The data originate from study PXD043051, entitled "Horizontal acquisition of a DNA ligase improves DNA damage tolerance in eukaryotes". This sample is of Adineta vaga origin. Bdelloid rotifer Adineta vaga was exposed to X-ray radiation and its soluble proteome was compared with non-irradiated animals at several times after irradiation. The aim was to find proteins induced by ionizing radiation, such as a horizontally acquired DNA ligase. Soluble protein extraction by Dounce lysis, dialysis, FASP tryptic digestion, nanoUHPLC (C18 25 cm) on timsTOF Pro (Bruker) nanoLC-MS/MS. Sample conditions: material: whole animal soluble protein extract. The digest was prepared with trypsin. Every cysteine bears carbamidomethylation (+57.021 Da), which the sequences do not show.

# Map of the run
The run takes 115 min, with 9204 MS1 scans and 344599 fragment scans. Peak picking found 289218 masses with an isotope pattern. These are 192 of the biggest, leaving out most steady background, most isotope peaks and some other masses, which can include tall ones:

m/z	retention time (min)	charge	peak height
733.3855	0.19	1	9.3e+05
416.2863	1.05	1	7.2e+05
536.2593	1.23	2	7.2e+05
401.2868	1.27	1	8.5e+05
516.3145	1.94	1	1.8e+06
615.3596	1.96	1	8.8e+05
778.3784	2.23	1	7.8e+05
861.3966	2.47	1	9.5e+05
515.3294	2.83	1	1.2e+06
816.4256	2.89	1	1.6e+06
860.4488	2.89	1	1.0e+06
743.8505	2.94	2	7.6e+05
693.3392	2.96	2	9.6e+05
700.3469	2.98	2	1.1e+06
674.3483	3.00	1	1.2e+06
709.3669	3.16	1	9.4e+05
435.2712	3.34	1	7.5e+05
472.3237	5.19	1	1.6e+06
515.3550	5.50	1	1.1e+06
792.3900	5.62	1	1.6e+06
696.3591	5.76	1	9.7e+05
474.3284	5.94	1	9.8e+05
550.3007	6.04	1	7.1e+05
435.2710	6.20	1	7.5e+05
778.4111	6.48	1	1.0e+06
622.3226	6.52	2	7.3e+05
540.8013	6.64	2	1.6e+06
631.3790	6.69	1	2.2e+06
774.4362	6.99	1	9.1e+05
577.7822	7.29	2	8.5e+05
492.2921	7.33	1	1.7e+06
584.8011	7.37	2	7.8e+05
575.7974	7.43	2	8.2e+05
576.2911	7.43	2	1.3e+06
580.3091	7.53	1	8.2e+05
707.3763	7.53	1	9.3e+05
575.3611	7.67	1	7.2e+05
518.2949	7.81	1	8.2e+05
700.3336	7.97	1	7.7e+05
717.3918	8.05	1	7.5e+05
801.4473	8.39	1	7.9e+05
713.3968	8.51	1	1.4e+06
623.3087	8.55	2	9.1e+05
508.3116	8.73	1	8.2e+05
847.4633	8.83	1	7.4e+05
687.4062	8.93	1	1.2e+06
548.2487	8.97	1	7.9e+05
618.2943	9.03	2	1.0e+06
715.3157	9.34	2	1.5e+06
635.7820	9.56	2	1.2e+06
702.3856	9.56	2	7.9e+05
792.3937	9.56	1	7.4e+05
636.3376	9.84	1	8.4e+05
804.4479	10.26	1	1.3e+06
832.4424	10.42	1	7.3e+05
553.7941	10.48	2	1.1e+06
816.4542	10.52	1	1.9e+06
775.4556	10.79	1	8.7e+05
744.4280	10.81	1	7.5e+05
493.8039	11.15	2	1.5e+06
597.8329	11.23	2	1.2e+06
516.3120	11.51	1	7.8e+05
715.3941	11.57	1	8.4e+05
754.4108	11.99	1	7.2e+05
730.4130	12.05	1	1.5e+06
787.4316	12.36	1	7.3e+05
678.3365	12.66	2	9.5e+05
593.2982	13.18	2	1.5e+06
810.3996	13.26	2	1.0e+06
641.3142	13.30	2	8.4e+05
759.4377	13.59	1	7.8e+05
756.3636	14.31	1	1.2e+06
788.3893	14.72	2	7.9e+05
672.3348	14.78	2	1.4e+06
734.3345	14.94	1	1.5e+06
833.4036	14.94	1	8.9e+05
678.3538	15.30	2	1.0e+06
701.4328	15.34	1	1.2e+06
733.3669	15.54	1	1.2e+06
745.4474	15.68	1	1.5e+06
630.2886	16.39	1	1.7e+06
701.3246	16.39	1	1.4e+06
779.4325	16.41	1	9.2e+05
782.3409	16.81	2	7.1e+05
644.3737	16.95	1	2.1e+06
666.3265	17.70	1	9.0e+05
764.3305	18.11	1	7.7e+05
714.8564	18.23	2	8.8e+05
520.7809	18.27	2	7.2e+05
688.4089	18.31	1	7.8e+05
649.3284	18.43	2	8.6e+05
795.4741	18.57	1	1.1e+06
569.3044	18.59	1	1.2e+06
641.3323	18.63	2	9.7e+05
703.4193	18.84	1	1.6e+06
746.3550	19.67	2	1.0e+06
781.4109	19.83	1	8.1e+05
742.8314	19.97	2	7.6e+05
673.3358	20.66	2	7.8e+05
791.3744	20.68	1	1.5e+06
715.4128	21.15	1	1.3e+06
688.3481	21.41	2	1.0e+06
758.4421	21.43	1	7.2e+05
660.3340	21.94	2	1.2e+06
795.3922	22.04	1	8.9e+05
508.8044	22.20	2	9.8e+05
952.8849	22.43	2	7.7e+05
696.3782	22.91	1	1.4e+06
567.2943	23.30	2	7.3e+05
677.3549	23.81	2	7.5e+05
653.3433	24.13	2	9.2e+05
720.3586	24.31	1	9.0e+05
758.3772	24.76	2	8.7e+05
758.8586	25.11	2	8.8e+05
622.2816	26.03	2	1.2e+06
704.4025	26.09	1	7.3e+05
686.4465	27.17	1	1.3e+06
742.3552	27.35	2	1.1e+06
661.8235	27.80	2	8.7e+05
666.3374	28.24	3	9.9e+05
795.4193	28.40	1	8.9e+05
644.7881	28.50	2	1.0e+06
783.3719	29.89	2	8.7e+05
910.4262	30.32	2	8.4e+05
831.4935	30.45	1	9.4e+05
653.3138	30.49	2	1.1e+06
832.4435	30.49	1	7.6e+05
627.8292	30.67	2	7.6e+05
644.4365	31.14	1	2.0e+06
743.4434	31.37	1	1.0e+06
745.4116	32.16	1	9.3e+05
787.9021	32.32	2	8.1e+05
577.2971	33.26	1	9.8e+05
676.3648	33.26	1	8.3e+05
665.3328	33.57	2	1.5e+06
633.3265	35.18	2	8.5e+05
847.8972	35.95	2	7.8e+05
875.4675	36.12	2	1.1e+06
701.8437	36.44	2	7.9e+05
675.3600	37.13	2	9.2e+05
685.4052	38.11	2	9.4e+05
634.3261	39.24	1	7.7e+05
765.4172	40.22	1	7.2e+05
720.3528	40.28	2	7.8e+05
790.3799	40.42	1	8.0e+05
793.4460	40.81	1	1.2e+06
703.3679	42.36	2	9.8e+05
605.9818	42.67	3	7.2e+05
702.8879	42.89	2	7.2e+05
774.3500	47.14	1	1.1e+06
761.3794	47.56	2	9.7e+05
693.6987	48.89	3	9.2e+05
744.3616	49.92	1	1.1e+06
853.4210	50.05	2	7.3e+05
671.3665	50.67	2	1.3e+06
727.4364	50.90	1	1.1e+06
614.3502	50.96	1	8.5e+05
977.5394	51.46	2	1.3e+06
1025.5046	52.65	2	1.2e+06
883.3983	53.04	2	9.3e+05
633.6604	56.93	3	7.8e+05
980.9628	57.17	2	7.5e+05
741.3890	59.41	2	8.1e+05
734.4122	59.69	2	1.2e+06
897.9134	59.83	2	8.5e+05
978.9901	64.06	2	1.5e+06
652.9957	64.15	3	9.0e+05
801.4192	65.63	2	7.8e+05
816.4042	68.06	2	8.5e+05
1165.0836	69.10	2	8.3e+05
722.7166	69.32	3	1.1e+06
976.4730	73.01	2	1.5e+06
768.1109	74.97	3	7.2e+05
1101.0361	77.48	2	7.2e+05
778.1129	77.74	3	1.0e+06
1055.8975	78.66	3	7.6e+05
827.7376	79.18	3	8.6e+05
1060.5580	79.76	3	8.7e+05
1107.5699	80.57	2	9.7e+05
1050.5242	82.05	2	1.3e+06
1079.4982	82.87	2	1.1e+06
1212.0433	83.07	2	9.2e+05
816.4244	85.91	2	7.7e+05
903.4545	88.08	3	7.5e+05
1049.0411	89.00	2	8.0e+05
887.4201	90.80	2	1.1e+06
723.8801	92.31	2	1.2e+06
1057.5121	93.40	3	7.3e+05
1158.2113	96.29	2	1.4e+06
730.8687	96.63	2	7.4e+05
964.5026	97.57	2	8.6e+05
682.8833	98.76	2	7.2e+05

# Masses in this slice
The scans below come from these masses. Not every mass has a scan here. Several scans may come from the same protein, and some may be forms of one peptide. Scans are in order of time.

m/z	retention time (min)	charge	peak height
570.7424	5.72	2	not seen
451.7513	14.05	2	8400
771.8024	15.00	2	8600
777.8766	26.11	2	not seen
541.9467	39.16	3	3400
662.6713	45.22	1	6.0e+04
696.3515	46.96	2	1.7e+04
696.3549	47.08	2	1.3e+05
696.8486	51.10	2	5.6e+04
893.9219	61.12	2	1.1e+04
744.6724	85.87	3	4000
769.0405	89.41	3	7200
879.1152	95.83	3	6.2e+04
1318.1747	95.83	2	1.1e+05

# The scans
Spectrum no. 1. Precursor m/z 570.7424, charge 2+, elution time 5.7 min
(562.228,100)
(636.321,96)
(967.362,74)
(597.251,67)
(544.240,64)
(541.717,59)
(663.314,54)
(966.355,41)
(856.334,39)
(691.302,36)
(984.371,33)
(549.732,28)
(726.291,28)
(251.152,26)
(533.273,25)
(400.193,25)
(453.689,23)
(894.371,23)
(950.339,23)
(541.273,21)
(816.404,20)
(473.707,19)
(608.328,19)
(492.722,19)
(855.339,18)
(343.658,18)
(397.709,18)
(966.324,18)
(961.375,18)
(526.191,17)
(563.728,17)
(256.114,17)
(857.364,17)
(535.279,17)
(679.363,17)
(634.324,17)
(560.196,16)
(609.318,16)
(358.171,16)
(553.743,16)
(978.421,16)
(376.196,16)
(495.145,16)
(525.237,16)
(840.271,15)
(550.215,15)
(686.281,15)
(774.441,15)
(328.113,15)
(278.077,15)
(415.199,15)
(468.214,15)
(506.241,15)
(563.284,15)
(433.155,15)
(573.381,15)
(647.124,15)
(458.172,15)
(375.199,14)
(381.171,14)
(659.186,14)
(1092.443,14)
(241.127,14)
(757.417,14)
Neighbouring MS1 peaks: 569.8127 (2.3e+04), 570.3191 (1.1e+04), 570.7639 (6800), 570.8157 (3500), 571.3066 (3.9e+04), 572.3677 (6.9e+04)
ID: REEEFCDR
Conf.: confident
Close rivals: none in contention
Fragment matches:
415.199 → b3
433.155 → y3-NH3
544.240 → b4
562.228 → p-NH3²⁺
597.251 → y4
663.314 → a5
691.302 → b5
726.291 → y5
855.339 → y6
966.355 → b7
967.362 → y7-NH3
984.371 → y7

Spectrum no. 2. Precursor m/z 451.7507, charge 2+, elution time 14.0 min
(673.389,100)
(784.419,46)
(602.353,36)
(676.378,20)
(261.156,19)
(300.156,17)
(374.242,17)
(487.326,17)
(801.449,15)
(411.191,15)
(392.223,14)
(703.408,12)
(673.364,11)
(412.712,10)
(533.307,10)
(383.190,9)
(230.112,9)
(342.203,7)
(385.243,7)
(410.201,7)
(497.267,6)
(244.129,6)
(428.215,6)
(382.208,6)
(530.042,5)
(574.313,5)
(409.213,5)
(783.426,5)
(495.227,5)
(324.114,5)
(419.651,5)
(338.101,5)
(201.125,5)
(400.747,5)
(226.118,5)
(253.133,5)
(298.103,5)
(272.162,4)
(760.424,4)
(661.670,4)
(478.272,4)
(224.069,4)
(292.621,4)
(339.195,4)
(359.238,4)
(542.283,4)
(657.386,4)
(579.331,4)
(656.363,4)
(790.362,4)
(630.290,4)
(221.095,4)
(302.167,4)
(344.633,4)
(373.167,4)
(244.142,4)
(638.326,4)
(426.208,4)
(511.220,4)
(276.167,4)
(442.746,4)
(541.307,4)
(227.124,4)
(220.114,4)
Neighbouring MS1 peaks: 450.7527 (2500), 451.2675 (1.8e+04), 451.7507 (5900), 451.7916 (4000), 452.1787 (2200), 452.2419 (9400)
ID: TQADLINK
Conf.: confident
Close rivals: none in contention
Fragment matches:
230.112 → b2
244.129 → y2-NH3
261.156 → y2
300.156 → internal ADL
342.203 → internal DLI
374.242 → y3
392.223 → y7-H2O²⁺
428.215 → internal QADL
442.746 → p-H2O²⁺
487.326 → y4
602.353 → y5
656.363 → y6-NH3
673.389 → y6
784.419 → y7-NH3
801.449 → y7

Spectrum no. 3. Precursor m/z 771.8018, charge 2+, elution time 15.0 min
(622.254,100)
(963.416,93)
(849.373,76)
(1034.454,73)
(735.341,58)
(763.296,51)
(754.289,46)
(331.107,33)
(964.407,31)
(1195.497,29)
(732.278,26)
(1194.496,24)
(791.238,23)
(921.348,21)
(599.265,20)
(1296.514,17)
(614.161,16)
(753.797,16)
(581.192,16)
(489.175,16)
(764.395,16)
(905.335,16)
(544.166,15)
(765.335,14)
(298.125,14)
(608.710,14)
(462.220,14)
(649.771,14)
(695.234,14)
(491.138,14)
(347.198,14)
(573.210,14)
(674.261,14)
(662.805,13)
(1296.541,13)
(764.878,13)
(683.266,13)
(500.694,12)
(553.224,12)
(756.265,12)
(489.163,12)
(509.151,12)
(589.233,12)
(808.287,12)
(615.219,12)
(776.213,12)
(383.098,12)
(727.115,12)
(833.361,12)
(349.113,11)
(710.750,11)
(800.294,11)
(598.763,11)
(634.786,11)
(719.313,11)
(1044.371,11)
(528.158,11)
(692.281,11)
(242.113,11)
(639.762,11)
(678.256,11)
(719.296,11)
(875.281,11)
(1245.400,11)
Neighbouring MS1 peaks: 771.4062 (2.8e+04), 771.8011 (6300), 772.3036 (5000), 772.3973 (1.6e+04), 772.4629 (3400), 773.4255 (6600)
ID: CSTCANNLCDAEK
Conf.: confident
Close rivals: none in contention
Fragment matches:
331.107 → b3-H2O
347.198 → y3
349.113 → b3
462.220 → y4
491.138 → b4-H2O
509.151 → b4
589.233 → y10-NH3²⁺
622.254 → y5
639.762 → y11-NH3²⁺
683.266 → y12-NH3²⁺
735.341 → y6
763.296 → p-NH3²⁺
791.238 → b7-NH3
808.287 → b7
849.373 → y7
921.348 → b8
963.416 → y8
1034.454 → y9
1194.496 → y10
1195.497 → y10+i

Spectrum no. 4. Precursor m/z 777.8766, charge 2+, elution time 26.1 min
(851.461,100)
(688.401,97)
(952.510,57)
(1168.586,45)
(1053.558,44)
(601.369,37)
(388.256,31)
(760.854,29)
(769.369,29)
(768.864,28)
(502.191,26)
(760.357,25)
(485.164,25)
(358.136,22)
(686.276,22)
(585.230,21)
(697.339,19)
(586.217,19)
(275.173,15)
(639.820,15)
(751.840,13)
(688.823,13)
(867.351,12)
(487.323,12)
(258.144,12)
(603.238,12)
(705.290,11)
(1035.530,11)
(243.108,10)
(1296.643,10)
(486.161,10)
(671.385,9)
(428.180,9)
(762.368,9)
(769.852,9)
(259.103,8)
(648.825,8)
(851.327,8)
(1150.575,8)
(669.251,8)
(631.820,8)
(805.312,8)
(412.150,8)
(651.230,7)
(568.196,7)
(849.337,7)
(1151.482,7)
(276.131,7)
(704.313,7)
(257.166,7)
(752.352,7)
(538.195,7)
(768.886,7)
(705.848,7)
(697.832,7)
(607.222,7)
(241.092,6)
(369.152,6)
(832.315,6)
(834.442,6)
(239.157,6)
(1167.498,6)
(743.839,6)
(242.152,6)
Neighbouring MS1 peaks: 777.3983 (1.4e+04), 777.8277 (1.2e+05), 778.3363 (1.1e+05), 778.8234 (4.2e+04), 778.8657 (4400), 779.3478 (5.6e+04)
ID: no reliable match

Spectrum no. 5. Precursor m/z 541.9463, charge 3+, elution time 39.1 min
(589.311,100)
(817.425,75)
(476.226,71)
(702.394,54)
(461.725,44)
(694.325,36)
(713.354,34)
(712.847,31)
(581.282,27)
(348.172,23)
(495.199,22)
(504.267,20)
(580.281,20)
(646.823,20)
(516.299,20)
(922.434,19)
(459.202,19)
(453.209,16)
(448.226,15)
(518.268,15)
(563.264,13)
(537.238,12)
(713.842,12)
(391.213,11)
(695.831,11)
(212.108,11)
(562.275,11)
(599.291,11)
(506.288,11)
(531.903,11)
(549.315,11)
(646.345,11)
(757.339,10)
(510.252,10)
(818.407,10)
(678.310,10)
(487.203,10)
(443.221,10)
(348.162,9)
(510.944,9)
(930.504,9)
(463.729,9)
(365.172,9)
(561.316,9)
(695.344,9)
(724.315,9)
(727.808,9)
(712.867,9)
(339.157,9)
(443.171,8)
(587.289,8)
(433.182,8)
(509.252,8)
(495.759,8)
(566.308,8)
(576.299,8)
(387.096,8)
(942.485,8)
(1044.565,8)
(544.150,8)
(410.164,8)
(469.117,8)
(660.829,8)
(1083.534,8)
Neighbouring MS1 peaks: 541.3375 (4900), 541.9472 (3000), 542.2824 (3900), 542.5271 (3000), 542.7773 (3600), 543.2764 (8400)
ID: AKDQHNIDIIWDR
Conf.: confident
Close rivals: none in contention
Fragment matches:
339.157 → b6-NH3²⁺
443.221 → b4
453.209 → b8-NH3²⁺
459.202 → y3-NH3
461.725 → b8²⁺
476.226 → y3
495.199 → internal DQHN
509.252 → b9-H2O²⁺
518.268 → b9²⁺
562.275 → b5-H2O
563.264 → b5-NH3
580.281 → b5
589.311 → y4
646.823 → y10-NH3²⁺
694.325 → b6
702.394 → y5
712.847 → y11²⁺
713.354 → y11²⁺+i
817.425 → y6
922.434 → b8
930.504 → y7
1044.565 → y8

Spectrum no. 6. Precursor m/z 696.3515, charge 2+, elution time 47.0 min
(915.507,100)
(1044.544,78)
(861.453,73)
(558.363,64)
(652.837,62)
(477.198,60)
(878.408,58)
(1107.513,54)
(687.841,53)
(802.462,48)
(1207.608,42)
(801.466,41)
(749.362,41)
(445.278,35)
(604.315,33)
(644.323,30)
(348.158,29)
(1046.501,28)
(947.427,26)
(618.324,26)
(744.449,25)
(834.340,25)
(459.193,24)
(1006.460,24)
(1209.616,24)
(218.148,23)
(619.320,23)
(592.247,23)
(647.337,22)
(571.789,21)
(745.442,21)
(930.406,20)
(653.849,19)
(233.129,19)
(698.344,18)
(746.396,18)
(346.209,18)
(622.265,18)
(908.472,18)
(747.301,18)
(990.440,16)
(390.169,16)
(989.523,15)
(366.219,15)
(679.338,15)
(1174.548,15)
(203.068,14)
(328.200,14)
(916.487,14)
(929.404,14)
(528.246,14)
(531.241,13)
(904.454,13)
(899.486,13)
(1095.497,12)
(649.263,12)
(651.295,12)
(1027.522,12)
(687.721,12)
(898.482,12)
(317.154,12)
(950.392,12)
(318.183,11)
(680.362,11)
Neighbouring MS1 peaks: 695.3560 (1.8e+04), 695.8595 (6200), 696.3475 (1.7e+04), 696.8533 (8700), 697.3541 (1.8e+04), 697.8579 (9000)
ID: SPYENGWLVQAK
Conf.: confident
Close rivals: none in contention
Fragment matches:
218.148 → y2
328.200 → y3-H2O
346.209 → y3
348.158 → b3
390.169 → internal PYE
445.278 → y4
459.193 → b4-H2O
477.198 → b4
558.363 → y5
604.315 → y10²⁺
644.323 → y11-NH3²⁺
652.837 → y11²⁺
687.841 → p-NH3²⁺
744.449 → y6
801.466 → y7
834.340 → b7
898.482 → y8-NH3
899.486 → y8-NH3+i
915.507 → y8
929.404 → b8-H2O
930.406 → b8-NH3
947.427 → b8
1027.522 → y9-NH3
1044.544 → y9
1046.501 → b9
1174.548 → b10
1207.608 → y10

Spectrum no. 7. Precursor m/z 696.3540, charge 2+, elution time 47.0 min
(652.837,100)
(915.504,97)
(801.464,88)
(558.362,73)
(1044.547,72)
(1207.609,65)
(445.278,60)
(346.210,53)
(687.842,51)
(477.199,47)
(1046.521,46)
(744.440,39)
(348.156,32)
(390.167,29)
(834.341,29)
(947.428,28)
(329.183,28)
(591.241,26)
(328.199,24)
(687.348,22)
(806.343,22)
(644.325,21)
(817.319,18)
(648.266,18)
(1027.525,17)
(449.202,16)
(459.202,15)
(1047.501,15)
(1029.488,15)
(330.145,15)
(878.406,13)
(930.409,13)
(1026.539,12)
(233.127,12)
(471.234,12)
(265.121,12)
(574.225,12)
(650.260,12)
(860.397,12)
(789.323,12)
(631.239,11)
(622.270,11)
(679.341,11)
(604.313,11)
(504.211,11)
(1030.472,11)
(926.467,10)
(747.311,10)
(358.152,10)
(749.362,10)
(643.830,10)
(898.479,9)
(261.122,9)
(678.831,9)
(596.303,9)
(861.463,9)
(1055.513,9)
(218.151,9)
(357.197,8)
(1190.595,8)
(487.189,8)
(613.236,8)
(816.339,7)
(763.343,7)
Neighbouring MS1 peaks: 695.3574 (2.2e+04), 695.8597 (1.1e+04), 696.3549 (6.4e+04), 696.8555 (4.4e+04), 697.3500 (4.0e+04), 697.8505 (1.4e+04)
The same precursor as scan 6 and at about the same time. Recurring here: scan 6's y5, y6, y7, y8, y9, y10, y10²⁺ and y11²⁺.
ID: SPYENGWLVQAK
Conf.: confident
Close rivals: none in contention
Fragment matches:
218.151 → y2
233.127 → internal PY-CO
261.122 → internal PY
328.199 → y3-H2O
329.183 → y3-NH3
330.145 → b3-H2O
346.210 → y3
348.156 → b3
358.152 → internal NGW
390.167 → internal PYE
445.278 → y4
449.202 → a4
471.234 → internal NGWL
477.199 → b4
504.211 → internal PYEN
558.362 → y5
574.225 → b5-NH3
591.241 → b5
604.313 → y10²⁺
631.239 → b6-NH3
643.830 → y11-H2O²⁺
644.325 → y11-NH3²⁺
648.266 → b6
652.837 → y11²⁺
687.348 → p-H2O²⁺
687.842 → p-NH3²⁺
744.440 → y6
747.311 → internal PYENGW
801.464 → y7
816.339 → b7-H2O
817.319 → b7-NH3
834.341 → b7
898.479 → y8-NH3
915.504 → y8
930.409 → b8-NH3
947.428 → b8
1026.539 → y9-H2O
1027.525 → y9-NH3
1044.547 → y9
1190.595 → y10-NH3
1207.609 → y10

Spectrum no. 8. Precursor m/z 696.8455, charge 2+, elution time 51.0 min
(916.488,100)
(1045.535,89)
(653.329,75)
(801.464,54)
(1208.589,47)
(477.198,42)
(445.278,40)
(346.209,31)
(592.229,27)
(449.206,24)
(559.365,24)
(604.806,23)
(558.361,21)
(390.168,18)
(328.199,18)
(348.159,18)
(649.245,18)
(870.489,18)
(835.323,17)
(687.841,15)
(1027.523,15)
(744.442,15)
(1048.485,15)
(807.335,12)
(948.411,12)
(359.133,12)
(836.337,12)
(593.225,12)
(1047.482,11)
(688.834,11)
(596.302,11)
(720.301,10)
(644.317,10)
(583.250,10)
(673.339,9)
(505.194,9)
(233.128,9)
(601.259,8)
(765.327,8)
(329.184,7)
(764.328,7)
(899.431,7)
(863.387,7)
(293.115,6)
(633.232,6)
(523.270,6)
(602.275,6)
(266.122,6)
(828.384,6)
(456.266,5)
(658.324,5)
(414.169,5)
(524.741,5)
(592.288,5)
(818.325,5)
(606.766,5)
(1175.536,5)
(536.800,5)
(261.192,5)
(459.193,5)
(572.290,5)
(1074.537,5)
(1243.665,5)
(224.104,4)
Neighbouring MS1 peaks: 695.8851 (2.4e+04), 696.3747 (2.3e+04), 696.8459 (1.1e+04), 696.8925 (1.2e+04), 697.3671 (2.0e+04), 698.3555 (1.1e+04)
Relative to scan 7, the neutral mass is about 0.98 Da heavier. Recurring here: scan 7's b3, b4, y3, y4, y5, y6 and y7. Moved by the same mass: that scan's b5 to 592.229, b6 to 649.245, b7 to 835.323, b8 to 948.411, y8 to 916.488.
ID: SPYEN(deam)GWLVQAK
Conf.: confident
Close rivals: none in contention
Fragment matches:
293.115 → internal YE
328.199 → y3-H2O
329.184 → y3-NH3
346.209 → y3
348.159 → b3
359.133 → internal N(deam)GW
390.168 → internal PYE
445.278 → y4
449.206 → a4
459.193 → b4-H2O
477.198 → b4
505.194 → internal PYEN(deam)
523.270 → y9²⁺
558.361 → y5
592.229 → b5
604.806 → y10²⁺
644.317 → y11-H2O²⁺
649.245 → b6
653.329 → y11²⁺
687.841 → p-H2O²⁺
744.442 → y6
801.464 → y7
807.335 → a7
835.323 → b7
916.488 → y8
948.411 → b8
1027.523 → y9-H2O
1045.535 → y9
1047.482 → b9
1175.536 → b10
1208.589 → y10

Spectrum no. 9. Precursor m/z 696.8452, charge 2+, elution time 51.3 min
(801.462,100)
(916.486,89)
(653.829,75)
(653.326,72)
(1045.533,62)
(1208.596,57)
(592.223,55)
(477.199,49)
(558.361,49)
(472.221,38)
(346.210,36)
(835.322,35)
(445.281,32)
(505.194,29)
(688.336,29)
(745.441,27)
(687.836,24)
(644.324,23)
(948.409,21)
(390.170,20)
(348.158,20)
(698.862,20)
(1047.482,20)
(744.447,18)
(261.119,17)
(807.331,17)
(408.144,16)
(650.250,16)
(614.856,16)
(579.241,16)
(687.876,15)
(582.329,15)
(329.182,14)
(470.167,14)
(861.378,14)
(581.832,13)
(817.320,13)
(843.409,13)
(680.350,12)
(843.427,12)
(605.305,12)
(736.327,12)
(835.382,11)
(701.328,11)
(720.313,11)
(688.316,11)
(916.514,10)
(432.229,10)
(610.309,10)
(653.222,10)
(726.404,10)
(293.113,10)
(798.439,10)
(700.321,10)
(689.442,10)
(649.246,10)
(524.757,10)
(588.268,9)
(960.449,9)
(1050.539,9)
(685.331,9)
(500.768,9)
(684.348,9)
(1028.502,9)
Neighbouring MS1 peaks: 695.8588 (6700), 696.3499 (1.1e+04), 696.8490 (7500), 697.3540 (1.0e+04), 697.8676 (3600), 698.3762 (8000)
The same precursor as scan 8 and at about the same time. Shared peaks include scan 8's y4, y5, y6, y7, y8, y9, y10 and y11²⁺.
ID: SPYEN(deam)GWLVQAK
Conf.: confident
Close rivals: none in contention
Fragment matches:
293.113 → internal YE
329.182 → y3-NH3
346.210 → y3
348.158 → b3
445.281 → y4
472.221 → internal N(deam)GWL
477.199 → b4
505.194 → internal PYEN(deam)
558.361 → y5
592.223 → b5
644.324 → y11-H2O²⁺
649.246 → b6
653.326 → y11²⁺
653.829 → y11²⁺+i
687.836 → p-H2O²⁺
688.336 → p-NH3²⁺
744.447 → y6
801.462 → y7
807.331 → a7
817.320 → b7-H2O
835.322 → b7
916.486 → y8
948.409 → b8
1028.502 → y9-NH3
1045.533 → y9
1047.482 → b9
1208.596 → y10

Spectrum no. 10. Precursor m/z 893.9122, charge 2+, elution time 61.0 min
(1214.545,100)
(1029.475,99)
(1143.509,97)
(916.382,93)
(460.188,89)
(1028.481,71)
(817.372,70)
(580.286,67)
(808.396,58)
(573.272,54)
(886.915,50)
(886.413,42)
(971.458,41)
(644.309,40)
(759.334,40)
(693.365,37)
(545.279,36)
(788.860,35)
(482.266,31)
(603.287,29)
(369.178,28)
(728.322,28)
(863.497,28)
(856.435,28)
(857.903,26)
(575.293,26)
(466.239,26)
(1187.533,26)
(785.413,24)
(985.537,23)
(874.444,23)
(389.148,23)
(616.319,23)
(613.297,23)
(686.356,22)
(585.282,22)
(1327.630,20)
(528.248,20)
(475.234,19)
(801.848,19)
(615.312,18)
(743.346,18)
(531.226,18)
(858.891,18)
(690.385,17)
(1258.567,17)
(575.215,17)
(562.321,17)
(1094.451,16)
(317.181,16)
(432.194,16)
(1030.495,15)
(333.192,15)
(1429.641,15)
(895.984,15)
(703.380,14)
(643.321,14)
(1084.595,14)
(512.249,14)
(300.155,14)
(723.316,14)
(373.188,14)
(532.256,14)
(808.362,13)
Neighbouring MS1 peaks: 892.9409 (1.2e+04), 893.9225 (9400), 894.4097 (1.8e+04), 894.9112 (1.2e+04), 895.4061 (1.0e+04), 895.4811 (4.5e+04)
ID: ALDCLADGYDINYGAR
Conf.: confident
Close rivals: none in contention
Fragment matches:
300.155 → b3
389.148 → internal LDC
432.194 → a4
460.188 → b4
466.239 → y4
545.279 → a5
573.272 → b5
580.286 → y5
644.309 → b6
693.365 → y6
759.334 → b7
801.848 → y14²⁺
808.396 → y7
971.458 → y8
1028.481 → y9
1094.451 → b10
1143.509 → y10
1214.545 → y11
1327.630 → y12

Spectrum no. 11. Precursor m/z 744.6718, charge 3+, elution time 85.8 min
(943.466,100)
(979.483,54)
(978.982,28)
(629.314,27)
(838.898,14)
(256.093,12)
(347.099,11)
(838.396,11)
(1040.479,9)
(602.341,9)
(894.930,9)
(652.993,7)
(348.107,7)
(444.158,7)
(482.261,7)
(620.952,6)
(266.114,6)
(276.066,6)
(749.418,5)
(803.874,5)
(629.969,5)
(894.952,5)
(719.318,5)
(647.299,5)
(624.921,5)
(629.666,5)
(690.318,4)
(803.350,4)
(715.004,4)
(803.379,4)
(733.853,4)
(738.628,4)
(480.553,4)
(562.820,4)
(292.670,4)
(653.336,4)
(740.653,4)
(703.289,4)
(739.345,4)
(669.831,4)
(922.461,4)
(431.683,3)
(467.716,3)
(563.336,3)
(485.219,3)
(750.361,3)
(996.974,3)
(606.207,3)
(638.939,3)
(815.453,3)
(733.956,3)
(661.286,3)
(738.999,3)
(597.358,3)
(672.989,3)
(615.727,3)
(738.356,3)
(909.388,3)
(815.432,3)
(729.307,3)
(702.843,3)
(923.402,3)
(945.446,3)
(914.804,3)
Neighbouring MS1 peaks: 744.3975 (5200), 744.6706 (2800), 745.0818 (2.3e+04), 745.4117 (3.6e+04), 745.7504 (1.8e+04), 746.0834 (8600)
ID: DCAPIAEALHNCMFWLQR
Conf.: fairly confident
Close rivals: none in contention
Fragment matches:
276.066 → b2
347.099 → b3
444.158 → b4
482.261 → internal PIAEA
602.341 → y4
629.314 → y15³⁺
652.993 → y16³⁺
702.843 → y10²⁺
738.356 → y11²⁺
738.999 → p-NH3³⁺
749.418 → y5
838.396 → y13²⁺
838.898 → y13²⁺+i
894.930 → y14²⁺
943.466 → y15²⁺
978.982 → y16²⁺
979.483 → y16²⁺+i
1040.479 → y7

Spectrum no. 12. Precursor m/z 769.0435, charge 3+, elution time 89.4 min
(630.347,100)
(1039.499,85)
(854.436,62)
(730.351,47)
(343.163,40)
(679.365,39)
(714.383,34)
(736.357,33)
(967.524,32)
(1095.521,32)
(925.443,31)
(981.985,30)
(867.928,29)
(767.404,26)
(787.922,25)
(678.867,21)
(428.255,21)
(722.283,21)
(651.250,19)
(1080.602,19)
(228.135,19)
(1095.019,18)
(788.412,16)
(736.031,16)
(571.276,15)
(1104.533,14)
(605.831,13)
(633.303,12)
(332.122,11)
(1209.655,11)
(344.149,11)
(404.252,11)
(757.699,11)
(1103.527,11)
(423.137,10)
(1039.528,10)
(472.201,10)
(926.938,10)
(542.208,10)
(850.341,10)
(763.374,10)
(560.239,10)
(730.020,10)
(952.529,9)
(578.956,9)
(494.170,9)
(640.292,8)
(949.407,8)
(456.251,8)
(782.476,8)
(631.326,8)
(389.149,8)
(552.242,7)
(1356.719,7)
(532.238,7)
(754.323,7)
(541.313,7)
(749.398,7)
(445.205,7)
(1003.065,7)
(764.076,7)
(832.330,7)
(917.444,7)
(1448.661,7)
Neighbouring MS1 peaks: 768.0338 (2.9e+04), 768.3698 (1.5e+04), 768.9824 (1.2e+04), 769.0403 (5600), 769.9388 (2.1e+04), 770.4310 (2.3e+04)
ID: VQDLS(fo)CFAFELLSHPESLGK
Conf.: fairly confident
Close rivals: none in contention
Fragment matches:
228.135 → b2
343.163 → b3
389.149 → internal LS(fo)C
404.252 → y4
423.137 → internal S(fo)CF
456.251 → b4
494.170 → internal S(fo)CFA
571.276 → b5
630.347 → y6
678.867 → y12²⁺
714.383 → y13²⁺
749.398 → y7-H2O
763.374 → p-NH3³⁺
767.404 → y7
787.922 → y14²⁺
854.436 → y8
867.928 → y15²⁺
925.443 → y16²⁺
949.407 → b8
967.524 → y9
981.985 → y17²⁺
1039.499 → y18²⁺
1080.602 → y10
1095.019 → y19-NH3²⁺
1095.521 → y19-NH3²⁺+i
1103.527 → y19²⁺
1209.655 → y11
1356.719 → y12

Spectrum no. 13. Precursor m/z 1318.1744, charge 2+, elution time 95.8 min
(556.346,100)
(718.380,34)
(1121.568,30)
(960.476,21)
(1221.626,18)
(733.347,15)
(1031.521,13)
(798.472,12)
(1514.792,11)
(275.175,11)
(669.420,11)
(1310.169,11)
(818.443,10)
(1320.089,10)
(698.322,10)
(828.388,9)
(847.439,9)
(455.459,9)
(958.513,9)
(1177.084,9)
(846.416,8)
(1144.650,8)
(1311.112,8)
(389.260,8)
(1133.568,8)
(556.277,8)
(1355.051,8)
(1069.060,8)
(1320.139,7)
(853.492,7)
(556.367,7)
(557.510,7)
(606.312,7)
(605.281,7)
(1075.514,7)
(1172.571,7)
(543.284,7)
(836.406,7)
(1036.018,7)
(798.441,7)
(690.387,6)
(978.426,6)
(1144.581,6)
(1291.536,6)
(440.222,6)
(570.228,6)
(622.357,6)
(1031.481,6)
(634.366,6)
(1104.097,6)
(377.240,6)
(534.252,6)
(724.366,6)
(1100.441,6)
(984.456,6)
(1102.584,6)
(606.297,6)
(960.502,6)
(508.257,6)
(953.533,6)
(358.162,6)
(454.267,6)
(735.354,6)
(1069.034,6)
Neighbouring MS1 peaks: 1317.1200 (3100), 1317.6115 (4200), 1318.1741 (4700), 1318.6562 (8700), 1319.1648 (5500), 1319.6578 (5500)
ID: unidentified

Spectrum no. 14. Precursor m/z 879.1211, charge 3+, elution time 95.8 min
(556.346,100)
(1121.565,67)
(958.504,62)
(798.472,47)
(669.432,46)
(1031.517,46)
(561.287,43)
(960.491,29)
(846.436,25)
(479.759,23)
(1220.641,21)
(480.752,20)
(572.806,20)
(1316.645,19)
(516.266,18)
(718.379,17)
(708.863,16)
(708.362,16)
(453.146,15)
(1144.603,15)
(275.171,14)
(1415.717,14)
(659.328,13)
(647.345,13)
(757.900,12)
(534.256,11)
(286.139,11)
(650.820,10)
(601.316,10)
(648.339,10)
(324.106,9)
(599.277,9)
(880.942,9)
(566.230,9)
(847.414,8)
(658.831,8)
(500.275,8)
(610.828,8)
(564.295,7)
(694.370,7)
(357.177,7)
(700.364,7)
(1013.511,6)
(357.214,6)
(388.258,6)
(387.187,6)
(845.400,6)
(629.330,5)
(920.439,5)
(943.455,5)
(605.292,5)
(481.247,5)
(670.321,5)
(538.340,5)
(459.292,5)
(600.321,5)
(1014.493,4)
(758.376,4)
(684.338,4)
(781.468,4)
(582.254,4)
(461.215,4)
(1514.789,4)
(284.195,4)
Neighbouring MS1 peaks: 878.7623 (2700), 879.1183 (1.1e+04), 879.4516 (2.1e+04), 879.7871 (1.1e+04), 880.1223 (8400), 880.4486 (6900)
ID: not identified

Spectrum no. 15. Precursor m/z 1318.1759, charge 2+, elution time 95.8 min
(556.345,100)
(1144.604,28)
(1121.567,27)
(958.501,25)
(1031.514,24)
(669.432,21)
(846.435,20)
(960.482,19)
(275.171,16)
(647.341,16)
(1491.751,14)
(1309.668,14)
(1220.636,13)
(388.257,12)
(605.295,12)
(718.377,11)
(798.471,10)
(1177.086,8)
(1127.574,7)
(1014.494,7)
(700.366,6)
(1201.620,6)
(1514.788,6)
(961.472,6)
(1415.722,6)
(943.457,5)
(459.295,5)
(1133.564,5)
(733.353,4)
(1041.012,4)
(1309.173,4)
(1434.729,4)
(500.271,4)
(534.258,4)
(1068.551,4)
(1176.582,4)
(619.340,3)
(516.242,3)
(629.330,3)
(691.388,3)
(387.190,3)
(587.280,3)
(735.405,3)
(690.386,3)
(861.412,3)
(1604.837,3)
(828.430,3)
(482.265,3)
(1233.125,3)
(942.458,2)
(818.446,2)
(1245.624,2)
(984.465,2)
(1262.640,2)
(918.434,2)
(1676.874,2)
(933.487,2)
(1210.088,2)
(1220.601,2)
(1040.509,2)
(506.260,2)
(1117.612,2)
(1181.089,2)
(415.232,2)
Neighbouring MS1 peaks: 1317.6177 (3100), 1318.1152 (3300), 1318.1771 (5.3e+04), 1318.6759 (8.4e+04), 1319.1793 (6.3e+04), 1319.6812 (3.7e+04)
ID: no peptide assigned

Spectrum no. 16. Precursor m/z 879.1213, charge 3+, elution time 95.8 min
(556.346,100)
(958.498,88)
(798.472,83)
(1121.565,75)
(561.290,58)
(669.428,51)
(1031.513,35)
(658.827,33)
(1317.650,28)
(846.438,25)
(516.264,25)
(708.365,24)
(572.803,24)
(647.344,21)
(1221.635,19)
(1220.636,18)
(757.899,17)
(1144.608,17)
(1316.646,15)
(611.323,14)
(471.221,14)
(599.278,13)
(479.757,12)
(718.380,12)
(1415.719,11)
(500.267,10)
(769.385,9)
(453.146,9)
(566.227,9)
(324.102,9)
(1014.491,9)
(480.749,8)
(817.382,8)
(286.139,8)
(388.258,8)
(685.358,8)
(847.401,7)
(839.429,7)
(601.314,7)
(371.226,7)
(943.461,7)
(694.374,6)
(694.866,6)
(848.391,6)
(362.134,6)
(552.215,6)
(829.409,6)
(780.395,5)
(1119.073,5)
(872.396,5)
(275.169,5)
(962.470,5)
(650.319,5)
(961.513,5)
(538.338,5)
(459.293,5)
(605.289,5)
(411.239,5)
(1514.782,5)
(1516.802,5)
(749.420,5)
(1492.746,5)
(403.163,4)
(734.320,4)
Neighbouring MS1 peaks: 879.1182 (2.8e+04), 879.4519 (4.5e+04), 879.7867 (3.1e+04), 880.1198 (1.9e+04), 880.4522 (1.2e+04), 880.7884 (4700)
ID: no peptide assigned

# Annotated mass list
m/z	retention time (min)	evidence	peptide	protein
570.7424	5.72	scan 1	REEEFCDR	Caseinolytic peptidase B-like protein (A0A814I9R5)
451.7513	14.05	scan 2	TQADLINK	Glycine cleavage system H protein, mitochondrial (A0A813WCE3)
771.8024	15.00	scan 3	CSTCANNLCDAEK	Glycine cleavage system H protein, mitochondrial (A0A813WCE3)
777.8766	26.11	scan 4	unassigned	-
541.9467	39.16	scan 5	AKDQHNIDIIWDR	Caseinolytic peptidase B-like protein (A0A814I9R5)
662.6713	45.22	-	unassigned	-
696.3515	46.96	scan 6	SPYENGWLVQAK	a variant or close relative of Glycine cleavage system H protein, mitochondrial (A0A813WCE3)
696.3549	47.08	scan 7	SPYENGWLVQAK	a variant or close relative of Glycine cleavage system H protein, mitochondrial (A0A813WCE3)
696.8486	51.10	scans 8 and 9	SPYEN(deam)GWLVQAK	a variant or close relative of Glycine cleavage system H protein, mitochondrial (A0A813WCE3)
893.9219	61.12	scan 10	ALDCLADGYDINYGAR	Caseinolytic peptidase B-like protein (A0A814I9R5)
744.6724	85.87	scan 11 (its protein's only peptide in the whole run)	DCAPIAEALHNCMFWLQR	Synaptic plasticity regulator PANTS (A0A814TWB1) (rests on one peptide)
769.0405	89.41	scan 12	VQDLS(fo)CFAFELLSHPESLGK	Glycine cleavage system H protein, mitochondrial (A0A813WCE3)
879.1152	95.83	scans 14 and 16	unassigned	-
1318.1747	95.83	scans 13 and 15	unassigned	-

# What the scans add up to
- Scans 1, 5 and 10: 3 peptides of Caseinolytic peptidase B-like protein (BJG266_LOCUS16982, A0A814I9R5, Adineta steineri). These scans cover residues 159-166, 497-509 and 511-526 of its 622 residues.
- Scans 2, 3, 6, 7, 8, 9 and 12: 4 peptides of Glycine cleavage system H protein, mitochondrial (EDS130_LOCUS7531, A0A813WCE3, Adineta ricciae) or of its close relatives.